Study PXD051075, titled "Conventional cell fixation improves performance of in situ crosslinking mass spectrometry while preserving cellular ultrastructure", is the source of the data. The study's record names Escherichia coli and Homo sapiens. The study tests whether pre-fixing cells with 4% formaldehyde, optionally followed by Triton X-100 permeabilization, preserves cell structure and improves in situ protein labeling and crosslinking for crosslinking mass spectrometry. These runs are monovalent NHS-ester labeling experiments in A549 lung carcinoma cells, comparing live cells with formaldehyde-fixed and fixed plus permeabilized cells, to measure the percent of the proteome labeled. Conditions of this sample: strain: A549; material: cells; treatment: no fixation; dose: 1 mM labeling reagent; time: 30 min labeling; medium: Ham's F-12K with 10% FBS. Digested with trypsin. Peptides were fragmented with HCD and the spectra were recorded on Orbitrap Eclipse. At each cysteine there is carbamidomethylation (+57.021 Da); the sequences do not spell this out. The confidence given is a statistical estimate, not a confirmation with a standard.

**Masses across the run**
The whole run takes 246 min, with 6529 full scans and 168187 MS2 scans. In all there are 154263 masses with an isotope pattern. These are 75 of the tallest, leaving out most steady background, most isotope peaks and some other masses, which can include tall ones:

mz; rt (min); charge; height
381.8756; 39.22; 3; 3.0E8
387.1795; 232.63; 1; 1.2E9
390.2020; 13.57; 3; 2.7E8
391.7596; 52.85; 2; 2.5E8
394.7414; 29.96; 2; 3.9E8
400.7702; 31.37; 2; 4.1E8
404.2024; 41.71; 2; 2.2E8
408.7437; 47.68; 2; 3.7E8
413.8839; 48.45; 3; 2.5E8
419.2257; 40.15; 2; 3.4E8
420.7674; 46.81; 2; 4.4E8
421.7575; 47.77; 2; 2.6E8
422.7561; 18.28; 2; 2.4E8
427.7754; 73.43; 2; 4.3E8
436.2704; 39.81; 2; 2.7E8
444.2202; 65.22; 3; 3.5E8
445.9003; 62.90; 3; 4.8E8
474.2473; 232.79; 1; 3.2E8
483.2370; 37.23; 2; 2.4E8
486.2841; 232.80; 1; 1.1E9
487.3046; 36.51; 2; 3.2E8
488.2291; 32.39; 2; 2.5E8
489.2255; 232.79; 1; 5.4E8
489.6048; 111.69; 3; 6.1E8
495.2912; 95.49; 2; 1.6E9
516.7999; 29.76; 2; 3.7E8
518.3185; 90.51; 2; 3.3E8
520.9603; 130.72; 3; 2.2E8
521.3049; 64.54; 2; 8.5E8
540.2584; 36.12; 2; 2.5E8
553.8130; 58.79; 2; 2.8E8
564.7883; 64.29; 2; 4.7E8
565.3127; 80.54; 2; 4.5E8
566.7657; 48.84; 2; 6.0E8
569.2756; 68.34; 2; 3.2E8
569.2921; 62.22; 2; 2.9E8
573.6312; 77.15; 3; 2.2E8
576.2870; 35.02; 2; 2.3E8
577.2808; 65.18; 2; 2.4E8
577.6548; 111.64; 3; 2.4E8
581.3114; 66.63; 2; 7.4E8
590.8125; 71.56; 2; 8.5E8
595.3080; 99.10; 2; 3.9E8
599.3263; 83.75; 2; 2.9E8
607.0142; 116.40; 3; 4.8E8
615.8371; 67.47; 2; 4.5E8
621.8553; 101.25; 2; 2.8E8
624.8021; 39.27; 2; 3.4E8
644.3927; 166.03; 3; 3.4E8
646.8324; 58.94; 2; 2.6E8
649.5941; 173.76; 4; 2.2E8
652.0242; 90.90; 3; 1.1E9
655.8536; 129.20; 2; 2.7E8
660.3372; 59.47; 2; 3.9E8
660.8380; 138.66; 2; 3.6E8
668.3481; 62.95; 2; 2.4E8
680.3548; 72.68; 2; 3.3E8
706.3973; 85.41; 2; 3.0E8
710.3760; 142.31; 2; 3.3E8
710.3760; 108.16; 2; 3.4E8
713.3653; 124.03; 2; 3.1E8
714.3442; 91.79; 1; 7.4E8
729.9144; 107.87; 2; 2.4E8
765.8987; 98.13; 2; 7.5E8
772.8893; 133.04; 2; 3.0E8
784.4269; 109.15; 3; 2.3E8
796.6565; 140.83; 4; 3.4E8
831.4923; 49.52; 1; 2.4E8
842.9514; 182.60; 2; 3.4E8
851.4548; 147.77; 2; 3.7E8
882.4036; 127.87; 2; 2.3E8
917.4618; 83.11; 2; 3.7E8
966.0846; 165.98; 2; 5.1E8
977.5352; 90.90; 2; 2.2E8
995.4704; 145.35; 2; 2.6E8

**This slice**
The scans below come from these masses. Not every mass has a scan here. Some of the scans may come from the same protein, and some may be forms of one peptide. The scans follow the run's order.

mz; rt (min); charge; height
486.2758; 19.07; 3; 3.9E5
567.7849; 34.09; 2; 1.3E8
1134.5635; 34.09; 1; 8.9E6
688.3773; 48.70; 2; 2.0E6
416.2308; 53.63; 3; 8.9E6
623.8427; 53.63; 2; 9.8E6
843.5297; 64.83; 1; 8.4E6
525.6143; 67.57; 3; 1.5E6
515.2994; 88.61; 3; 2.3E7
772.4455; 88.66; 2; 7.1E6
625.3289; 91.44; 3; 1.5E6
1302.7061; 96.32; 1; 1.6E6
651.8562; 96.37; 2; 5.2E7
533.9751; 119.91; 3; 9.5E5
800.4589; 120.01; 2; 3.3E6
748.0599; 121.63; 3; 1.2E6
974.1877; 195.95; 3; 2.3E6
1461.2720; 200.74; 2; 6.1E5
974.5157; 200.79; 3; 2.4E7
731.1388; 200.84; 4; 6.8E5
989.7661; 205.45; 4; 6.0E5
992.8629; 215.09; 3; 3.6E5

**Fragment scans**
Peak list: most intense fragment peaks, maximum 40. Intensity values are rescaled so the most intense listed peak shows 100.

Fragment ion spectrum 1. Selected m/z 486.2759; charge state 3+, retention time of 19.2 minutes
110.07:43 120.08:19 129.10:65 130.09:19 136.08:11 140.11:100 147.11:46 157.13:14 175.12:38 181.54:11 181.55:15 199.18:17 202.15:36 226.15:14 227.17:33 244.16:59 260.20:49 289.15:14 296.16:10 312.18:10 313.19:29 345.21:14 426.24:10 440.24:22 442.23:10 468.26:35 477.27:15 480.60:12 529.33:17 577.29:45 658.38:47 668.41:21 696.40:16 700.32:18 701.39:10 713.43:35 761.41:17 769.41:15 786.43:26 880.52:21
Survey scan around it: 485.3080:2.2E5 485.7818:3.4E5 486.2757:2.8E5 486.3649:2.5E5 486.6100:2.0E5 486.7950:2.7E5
Candidates: {"RIESPLK[Propionyl]HQHR": "highly likely, 90%"}
From: mRNA export factor RAE1 (RAE1, P78406)
Assigned peaks: 577.29 [y4], 110.07 [immonium H], 175.12 [y1], 440.24 [y3], 668.41 [a6], 880.52 [b7], 761.41 [y5], 696.40 [b6], 289.15 [y4++], 480.60 [precursor-NH3+++], 312.18 [y2]

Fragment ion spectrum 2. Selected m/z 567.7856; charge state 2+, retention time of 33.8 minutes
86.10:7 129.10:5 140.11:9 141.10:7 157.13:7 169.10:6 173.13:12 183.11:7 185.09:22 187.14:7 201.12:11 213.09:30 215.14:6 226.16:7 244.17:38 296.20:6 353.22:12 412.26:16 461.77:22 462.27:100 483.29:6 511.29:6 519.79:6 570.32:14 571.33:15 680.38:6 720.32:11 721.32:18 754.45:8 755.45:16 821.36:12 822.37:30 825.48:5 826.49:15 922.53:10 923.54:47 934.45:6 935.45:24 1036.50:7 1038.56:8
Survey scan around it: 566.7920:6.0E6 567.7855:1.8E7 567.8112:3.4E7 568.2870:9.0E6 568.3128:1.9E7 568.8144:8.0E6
Candidates: {"VTLTSEEEAR": "highly likely, 90%"}
From: L-lactate dehydrogenase A chain (LDHA, P00338)
Assigned peaks: 821.36 [y7], 173.13 [a2], 720.32 [y6], 201.12 [b2], 86.10 [immonium L/I], 183.11 [b2-H2O], 296.20 [b3-H2O], 934.45 [y8]

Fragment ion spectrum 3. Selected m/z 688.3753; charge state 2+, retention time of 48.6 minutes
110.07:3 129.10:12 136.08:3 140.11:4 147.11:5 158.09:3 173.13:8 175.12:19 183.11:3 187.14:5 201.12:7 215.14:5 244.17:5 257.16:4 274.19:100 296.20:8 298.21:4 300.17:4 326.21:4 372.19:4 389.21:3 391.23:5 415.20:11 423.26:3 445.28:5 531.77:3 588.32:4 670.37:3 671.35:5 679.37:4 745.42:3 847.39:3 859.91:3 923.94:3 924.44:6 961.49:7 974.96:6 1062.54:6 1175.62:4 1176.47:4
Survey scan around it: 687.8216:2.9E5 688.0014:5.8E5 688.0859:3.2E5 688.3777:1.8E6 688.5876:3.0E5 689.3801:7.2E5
Compared with scan 2, this peptide measures about 241.18 Da heavier. Shared peaks include that scan's b2. Moved by the same mass: scan 2's y6 to 961.49 (y8 here), y7 to 1062.54 (y9 here), y8 to 1175.62 (y10 here).
Candidates: {"VTLTSEEEARLK": "highly likely, 90%"}
From: L-lactate dehydrogenase A chain (LDHA, P00338)
Assigned peaks: 129.10 [y1-H2O], 173.13 [a2], 296.20 [b3-H2O], 201.12 [b2], 961.49 [y8], 1062.54 [y9], 147.11 [y1], 588.32 [y10++], 679.37 [precursor-H2O++], 1175.62 [y10], 183.11 [b2-H2O], 745.42 [y6], 531.77 [y9++]

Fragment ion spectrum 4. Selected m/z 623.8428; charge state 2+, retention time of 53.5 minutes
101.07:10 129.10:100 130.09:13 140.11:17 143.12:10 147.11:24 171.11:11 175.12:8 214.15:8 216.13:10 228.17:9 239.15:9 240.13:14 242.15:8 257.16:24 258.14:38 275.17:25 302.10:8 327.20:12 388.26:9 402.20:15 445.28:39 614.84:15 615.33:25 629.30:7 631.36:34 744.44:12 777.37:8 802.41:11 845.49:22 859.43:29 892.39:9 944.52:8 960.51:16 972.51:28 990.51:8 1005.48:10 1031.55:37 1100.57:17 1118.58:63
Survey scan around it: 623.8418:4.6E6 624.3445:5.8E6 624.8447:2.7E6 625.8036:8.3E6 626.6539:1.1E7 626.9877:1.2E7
Candidates: {"KSADTLWGIQK": "almost certain, 99%"}
From: L-lactate dehydrogenase A chain (LDHA, P00338)
Assigned peaks: 129.10 [y1-H2O], 1118.58 [y10], 445.28 [y4], 258.14 [y2-NH3], 1031.55 [y9], 631.36 [y5], 859.43 [b8], 972.51 [b9], 615.33 [precursor-NH3++], 275.17 [y2], 147.11 [y1], 257.16 [y2-H2O], 845.49 [y7], 1100.57 [b10], 960.51 [y8], 402.20 [b4], 614.84 [precursor-H2O++], 130.09 [y1-NH3], 744.44 [y6], 171.11 [int. GI], 802.41 [b7], 101.07 [immonium Q], 216.13 [b2], 143.12 [int. GI-CO], 388.26 [y3], 242.15 [int. IQ], 944.52 [a9], 214.15 [int. IQ-CO]

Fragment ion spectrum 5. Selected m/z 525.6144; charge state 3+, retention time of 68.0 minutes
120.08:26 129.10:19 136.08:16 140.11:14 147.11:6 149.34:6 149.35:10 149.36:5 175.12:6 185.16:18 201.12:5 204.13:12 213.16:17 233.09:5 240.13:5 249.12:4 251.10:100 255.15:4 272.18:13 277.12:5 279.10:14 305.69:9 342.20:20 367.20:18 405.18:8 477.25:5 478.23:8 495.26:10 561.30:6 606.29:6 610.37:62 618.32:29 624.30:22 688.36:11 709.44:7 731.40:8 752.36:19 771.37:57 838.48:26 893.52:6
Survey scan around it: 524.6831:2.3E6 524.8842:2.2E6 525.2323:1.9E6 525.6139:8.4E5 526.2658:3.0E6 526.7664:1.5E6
Candidates: {"QNKPTGFALGSIEGR": "highly likely, 90%"}
From: mRNA export factor RAE1 (RAE1, P78406)
Assigned peaks: 618.32 [y6], 120.08 [immonium F], 495.26 [y10-NH3++], 731.40 [y7], 175.12 [y1], 561.30 [y5]
Likely also present: LVEVPAAPVR, charge 2, m/z 525.82; its peaks: 213.16 [b2], 342.20 [b3], 610.37 [y6], 709.44 [y7], 838.48 [y8]

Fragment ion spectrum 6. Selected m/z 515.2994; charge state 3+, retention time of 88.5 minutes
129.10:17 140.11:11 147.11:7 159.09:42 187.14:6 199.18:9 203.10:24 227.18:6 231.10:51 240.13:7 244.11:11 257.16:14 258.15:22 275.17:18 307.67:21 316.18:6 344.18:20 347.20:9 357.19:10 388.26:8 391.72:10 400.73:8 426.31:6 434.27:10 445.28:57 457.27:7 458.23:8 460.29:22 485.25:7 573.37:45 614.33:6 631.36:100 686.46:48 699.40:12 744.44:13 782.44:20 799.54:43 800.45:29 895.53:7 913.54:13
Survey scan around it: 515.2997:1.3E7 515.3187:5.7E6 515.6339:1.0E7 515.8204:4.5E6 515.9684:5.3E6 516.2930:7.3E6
Against scan 4, this peptide measures about 297.21 Da heavier. Recurring here: that scan's y1, y2, y3, y4, y5 and y6. Moved by the same mass: scan 4's b4 to 699.40 (b6 here).
Candidates: {"LKK[Propionyl]SADTLWGIQK": "more likely than not, 65%", "LK[Propionyl]KSADTLWGIQK": "less likely, 25%"}
From: L-lactate dehydrogenase A chain (LDHA, P00338)
Assigned peaks (top candidate): 631.36 [y5], 445.28 [y4], 159.09 [immonium W], 800.45 [b7], 258.15 [y2-NH3], 307.67 [y5-NH3++], 782.44 [b7-H2O], 275.17 [y2], 129.10 [y1-H2O], 257.16 [y2-H2O], 913.54 [b8], 744.44 [y6], 699.40 [b6], 244.11 [int. WG], 391.72 [b7-H2O++], 357.19 [int. LWG], 388.26 [y3], 400.73 [b7++], 458.23 [int. K[Propionyl]SAD], 147.11 [y1], 485.25 [int. WGIQ], 895.53 [b8-H2O], 426.31 [b3], 316.18 [y5++], 614.33 [y5-NH3]

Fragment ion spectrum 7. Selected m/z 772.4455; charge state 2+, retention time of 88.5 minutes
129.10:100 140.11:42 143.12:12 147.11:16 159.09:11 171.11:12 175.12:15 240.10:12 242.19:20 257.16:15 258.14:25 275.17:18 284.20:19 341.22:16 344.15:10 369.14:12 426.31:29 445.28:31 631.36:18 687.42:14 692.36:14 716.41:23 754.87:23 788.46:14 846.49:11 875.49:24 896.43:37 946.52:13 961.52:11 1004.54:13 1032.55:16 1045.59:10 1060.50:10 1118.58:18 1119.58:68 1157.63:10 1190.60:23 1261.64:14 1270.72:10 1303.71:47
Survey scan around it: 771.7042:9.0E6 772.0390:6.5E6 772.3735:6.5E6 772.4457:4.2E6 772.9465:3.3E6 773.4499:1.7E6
Relative to scan 4, the neutral mass is about 297.21 Da heavier. The peaks in common include that scan's y1, y2, y4, y5 and y10.
Candidates: {"LKK[Propionyl]SADTLWGIQK": "highly likely, 90%"}
From: L-lactate dehydrogenase A chain (LDHA, P00338)
Assigned peaks: 129.10 [y1-H2O], 445.28 [y4], 426.31 [b3], 258.14 [y2-NH3], 242.19 [b2], 1118.58 [y10], 631.36 [y5], 275.17 [y2], 147.11 [y1], 257.16 [y2-H2O], 159.09 [immonium W]

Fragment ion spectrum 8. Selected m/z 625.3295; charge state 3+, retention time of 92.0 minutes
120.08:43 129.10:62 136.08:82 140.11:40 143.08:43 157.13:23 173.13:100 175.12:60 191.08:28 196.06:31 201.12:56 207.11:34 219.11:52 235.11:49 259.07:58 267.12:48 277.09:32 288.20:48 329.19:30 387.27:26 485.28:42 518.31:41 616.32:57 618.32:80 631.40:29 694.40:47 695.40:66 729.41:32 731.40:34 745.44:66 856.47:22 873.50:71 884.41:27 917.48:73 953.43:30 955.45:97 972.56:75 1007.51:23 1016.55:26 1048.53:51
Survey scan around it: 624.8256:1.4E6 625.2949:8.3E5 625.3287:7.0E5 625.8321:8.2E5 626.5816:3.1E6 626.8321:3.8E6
Candidates: {"DK[Propionyl]QNKPTGFALGSIEGR": "less likely, 15%", "DKQNK[Propionyl]PTGFALGSIEGR": "less likely, 15%"}
From: mRNA export factor RAE1 (RAE1, P78406), if the peptide is right
Assigned peaks (top candidate): 618.32 [y6], 175.12 [y1], 120.08 [immonium F], 731.40 [y7]

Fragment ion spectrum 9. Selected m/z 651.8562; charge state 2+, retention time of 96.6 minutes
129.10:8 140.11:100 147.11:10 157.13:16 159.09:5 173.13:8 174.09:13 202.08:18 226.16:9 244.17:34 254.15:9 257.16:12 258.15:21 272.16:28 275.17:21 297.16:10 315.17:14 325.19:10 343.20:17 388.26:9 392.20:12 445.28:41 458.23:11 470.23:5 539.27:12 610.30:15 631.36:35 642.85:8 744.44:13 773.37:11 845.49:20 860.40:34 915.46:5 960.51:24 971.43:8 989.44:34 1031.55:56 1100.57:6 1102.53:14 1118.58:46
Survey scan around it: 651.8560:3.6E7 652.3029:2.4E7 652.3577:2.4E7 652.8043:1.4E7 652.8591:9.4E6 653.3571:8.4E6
Against scan 4, this peptide measures about 56.03 Da heavier. The peaks in common include scan 4's y3, y4, y5, y6, y7, y8, y9 and y10. Shifted by that mass: scan 4's b2 to 272.16, b4 to 458.23, b8 to 915.46.
Candidates: {"K[Propionyl]SADTLWGIQK": "highly likely, 85%", "[Propionyl]-KSADTLWGIQK": "less likely, 5%"}
From: L-lactate dehydrogenase A chain (LDHA, P00338)
Assigned peaks (top candidate): 1031.55 [y9], 1118.58 [y10], 445.28 [y4], 631.36 [y5], 244.17 [a2], 272.16 [b2], 960.51 [y8], 258.15 [y2-NH3], 275.17 [y2], 845.49 [y7], 343.20 [b3], 157.13 [a1], 744.44 [y6], 257.16 [y2-H2O], 458.23 [b4], 147.11 [y1], 325.19 [b3-H2O], 254.15 [b2-H2O], 388.26 [y3], 642.85 [precursor-H2O++], 129.10 [y1-H2O], 1100.57 [y10-H2O], 159.09 [immonium W], 915.46 [b8]

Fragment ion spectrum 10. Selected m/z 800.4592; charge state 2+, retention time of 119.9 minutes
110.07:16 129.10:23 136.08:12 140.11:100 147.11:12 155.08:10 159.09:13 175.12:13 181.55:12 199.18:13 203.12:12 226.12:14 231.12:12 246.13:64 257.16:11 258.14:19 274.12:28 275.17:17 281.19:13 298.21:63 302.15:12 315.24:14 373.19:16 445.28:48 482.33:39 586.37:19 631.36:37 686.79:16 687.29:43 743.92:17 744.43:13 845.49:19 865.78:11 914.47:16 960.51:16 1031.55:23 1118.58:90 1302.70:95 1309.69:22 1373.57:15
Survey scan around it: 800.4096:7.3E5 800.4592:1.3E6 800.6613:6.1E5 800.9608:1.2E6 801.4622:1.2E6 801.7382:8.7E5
Compared with scan 7, the neutral mass is about 56.03 Da heavier. Recurring here: that scan's y1, y2, y4, y5 and y10. Shifted by that mass: that scan's b2 to 298.21, b3 to 482.33.
Candidates: {"LK[Propionyl]K[Propionyl]SADTLWGIQK": "highly likely, 90%"}
From: L-lactate dehydrogenase A chain (LDHA, P00338)
Assigned peaks: 1302.70 [y11], 1118.58 [y10], 298.21 [b2], 445.28 [y4], 482.33 [b3], 631.36 [y5], 1031.55 [y9], 129.10 [y1-H2O], 258.14 [y2-NH3], 845.49 [y7], 743.92 [y12++], 275.17 [y2], 960.51 [y8], 159.09 [immonium W], 281.19 [b2-NH3], 147.11 [y1], 257.16 [y2-H2O]

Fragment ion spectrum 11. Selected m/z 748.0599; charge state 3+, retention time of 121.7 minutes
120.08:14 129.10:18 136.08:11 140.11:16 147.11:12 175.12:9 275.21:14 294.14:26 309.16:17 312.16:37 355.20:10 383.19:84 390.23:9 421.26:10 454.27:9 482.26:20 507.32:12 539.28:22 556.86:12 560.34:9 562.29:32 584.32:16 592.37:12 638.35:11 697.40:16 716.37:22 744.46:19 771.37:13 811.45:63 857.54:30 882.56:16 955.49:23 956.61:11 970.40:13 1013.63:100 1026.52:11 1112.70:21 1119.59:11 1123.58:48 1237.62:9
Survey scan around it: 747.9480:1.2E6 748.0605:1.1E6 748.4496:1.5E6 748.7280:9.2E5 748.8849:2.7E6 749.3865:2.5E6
Candidates: {"VAIHYINPPNPAK[Propionyl]DNFTFK": "highly likely, 90%"}
From: mRNA export factor RAE1 (RAE1, P78406)
Assigned peaks: 811.45 [b7], 1123.58 [y9], 562.29 [y9++], 955.49 [y7], 716.37 [y12++], 129.10 [y1-H2O], 309.16 [int. NPP], 584.32 [b5], 697.40 [b6], 120.08 [immonium F], 771.37 [y6], 147.11 [y1], 136.08 [immonium Y], 1119.59 [b10], 1026.52 [y8], 421.26 [b4], 1237.62 [y10]

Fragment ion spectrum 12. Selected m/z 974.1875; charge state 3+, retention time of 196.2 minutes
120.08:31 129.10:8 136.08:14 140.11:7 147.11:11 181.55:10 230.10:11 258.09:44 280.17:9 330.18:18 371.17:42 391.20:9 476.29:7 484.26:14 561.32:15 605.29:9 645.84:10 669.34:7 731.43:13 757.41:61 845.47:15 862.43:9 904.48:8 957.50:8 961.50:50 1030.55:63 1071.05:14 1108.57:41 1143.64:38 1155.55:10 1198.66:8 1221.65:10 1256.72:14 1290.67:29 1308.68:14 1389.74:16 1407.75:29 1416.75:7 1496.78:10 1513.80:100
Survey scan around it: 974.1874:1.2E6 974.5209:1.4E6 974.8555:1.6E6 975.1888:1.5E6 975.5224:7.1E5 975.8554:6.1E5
Candidates: {"GLYGIKDDVFLSVPCILGQNGISDLVK": "almost certain, 99%"}
From: L-lactate dehydrogenase A chain (LDHA, P00338)
Assigned peaks: 1513.80 [y14], 1030.55 [y10], 757.41 [y14++], 961.50 [b9], 258.09 [int. PC], 371.17 [int. PCI], 1108.57 [b10], 1143.64 [y11], 120.08 [immonium F], 1407.75 [b13], 1290.67 [b12-H2O], 1389.74 [b13-H2O], 845.47 [y8], 561.32 [y5], 1256.72 [y12], 1308.68 [b12], 484.26 [int. PCIL], 136.08 [immonium Y], 731.43 [y7], 230.10 [int. PC-CO], 147.11 [y1], 1496.78 [y14-NH3], 645.84 [b12-H2O++], 1221.65 [b11], 391.20 [b4], 862.43 [b8], 129.10 [y1-H2O], 1416.75 [y13], 669.34 [int. PCILGQ]

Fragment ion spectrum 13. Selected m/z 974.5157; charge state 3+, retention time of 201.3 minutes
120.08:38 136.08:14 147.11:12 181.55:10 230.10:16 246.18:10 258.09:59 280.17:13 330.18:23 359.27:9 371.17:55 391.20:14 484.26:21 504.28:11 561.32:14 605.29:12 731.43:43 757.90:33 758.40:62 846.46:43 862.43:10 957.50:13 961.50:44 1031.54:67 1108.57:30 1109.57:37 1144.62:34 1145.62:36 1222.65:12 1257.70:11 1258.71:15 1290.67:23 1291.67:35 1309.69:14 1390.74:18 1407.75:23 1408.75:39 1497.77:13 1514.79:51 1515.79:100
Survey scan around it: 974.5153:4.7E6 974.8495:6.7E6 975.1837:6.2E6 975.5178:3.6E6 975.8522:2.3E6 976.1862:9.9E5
Relative to scan 12, this peptide measures about 0.98 Da heavier. The peaks in common include scan 12's b4, b8, b9, b10, b13, y1, y5 and y7. Moved by the same mass: scan 12's y8 to 846.46, y10 to 1031.54, y11 to 1144.62, y12 to 1257.70, y14 to 1514.79.
Candidates: {"GLYGIKDDVFLSVPCILGQN[Deamidated]GISDLVK": "almost certain, 99%"}
From: L-lactate dehydrogenase A chain (LDHA, P00338)
Assigned peaks: 1031.54 [y10], 258.09 [int. PC], 371.17 [int. PCI], 1514.79 [y14], 961.50 [b9], 846.46 [y8], 731.43 [y7], 1408.75 [b13 M+1], 120.08 [immonium F], 1109.57 [b10 M+1], 1145.62 [y11 M+1], 1291.67 [b12-H2O M+1], 1144.62 [y11], 757.90 [y14++], 1108.57 [b10], 1290.67 [b12-H2O], 1407.75 [b13], 484.26 [int. PCIL], 230.10 [int. PC-CO], 1258.71 [y12 M+1], 136.08 [immonium Y], 391.20 [b4], 561.32 [y5], 957.50 [y9-NH3], 1497.77 [y14-NH3], 147.11 [y1], 504.28 [b5], 1257.70 [y12], 246.18 [y2], 862.43 [b8], 359.27 [y3]

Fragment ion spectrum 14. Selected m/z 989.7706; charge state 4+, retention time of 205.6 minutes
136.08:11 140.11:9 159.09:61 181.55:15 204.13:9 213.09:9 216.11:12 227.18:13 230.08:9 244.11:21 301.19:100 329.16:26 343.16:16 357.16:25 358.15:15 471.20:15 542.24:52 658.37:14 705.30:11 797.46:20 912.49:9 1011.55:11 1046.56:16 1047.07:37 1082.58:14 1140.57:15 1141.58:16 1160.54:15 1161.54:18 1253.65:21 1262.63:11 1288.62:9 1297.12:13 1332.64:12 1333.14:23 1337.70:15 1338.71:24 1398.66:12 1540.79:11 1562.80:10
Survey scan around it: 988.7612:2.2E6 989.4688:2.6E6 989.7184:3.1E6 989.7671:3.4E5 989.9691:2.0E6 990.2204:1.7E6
Candidates: {"VAEQVGIDRGDIPDLSQAPSSLLDALEQHLASLEGKK[Propionyl]": "less likely, 15%", "VAEQVGIDRGDIPDLSQAPSSLLDALEQHLASLEGK[Propionyl]K": "less likely, 15%"}
From: Phosphatidylinositol-binding clathrin assembly protein (PICALM, Q13492), if the peptide is right
Assigned peaks (top candidate): 301.19 [y8+++], 1047.07 [y19++ M+1], 1253.65 [b12], 1046.56 [y19++], 1141.58 [b11 M+1], 1140.57 [b11]

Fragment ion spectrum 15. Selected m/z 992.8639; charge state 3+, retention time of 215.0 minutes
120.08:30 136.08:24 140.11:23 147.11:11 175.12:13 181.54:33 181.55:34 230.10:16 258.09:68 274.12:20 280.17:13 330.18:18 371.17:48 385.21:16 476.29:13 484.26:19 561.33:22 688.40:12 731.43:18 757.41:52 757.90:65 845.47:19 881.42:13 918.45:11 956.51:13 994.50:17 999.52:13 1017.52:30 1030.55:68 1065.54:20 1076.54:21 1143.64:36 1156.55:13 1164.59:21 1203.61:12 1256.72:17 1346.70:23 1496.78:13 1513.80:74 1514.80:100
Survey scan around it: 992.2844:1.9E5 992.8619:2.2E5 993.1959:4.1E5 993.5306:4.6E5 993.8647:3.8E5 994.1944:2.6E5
Candidates: {"GLYGIK[Propionyl]DDVFLSVPCILGQNGISDLVK": "about even, 40%"}
From: L-lactate dehydrogenase A chain (LDHA, P00338), if the peptide is right
Assigned peaks: 1514.80 [y14 M+1], 1513.80 [y14], 258.09 [int. PC], 1030.55 [y10], 757.90 [y14++ M+1], 757.41 [y14++], 371.17 [int. PCI], 1143.64 [y11], 1017.52 [b9], 120.08 [immonium F], 136.08 [immonium Y], 1346.70 [b12-H2O], 561.33 [y5], 1164.59 [b10], 274.12 [int. CI], 845.47 [y8], 484.26 [int. PCIL], 731.43 [y7], 1256.72 [y12], 230.10 [int. PC-CO], 1496.78 [y14-NH3], 999.52 [b9-H2O], 956.51 [y9-NH3], 688.40 [b6], 147.11 [y1], 918.45 [b8]

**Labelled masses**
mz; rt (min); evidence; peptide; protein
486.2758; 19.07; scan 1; RIESPLK[Propionyl]HQHR; RAE1
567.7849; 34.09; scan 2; VTLTSEEEAR; LDHA
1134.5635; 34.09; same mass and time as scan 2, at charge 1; VTLTSEEEAR; LDHA
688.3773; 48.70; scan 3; VTLTSEEEARLK; LDHA
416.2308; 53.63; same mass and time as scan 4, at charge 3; KSADTLWGIQK; LDHA
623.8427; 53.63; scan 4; KSADTLWGIQK; LDHA
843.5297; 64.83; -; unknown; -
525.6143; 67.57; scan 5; QNKPTGFALGSIEGR; RAE1
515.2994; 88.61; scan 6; LKK[Propionyl]SADTLWGIQK (site uncertain); LDHA
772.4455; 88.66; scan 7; LKK[Propionyl]SADTLWGIQK; LDHA
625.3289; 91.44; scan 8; DK[Propionyl]QNKPTGFALGSIEGR (only a guess); RAE1, if the peptide is right
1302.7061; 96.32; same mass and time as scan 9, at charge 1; K[Propionyl]SADTLWGIQK (site uncertain); LDHA
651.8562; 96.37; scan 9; K[Propionyl]SADTLWGIQK (site uncertain); LDHA
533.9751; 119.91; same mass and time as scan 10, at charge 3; LK[Propionyl]K[Propionyl]SADTLWGIQK; LDHA
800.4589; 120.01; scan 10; LK[Propionyl]K[Propionyl]SADTLWGIQK; LDHA
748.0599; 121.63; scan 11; VAIHYINPPNPAK[Propionyl]DNFTFK; RAE1
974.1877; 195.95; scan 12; GLYGIKDDVFLSVPCILGQNGISDLVK; LDHA
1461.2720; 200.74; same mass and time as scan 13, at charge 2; GLYGIKDDVFLSVPCILGQN[Deamidated]GISDLVK; LDHA
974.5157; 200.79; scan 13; GLYGIKDDVFLSVPCILGQN[Deamidated]GISDLVK; LDHA
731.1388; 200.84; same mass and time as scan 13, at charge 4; GLYGIKDDVFLSVPCILGQN[Deamidated]GISDLVK; LDHA
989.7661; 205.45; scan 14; VAEQVGIDRGDIPDLSQAPSSLLDALEQHLASLEGKK[Propionyl] (only a guess); PICALM, if the peptide is right
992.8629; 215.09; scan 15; GLYGIK[Propionyl]DDVFLSVPCILGQNGISDLVK (only a guess); LDHA, if the peptide is right

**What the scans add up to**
- Scans 1, 5 and 11: 3 peptides of mRNA export factor RAE1 (RAE1, P78406). These scans cover residues 206-216 and 225-258 of its 368 residues. Scan 8 may belong here too.
- Scans 2, 3, 4, 6, 7, 9, 10, 12 and 13: 5 peptides of L-lactate dehydrogenase A chain (LDHA, P00338). These scans cover residues 279-328 of its 332 residues. Scan 15 may belong here too.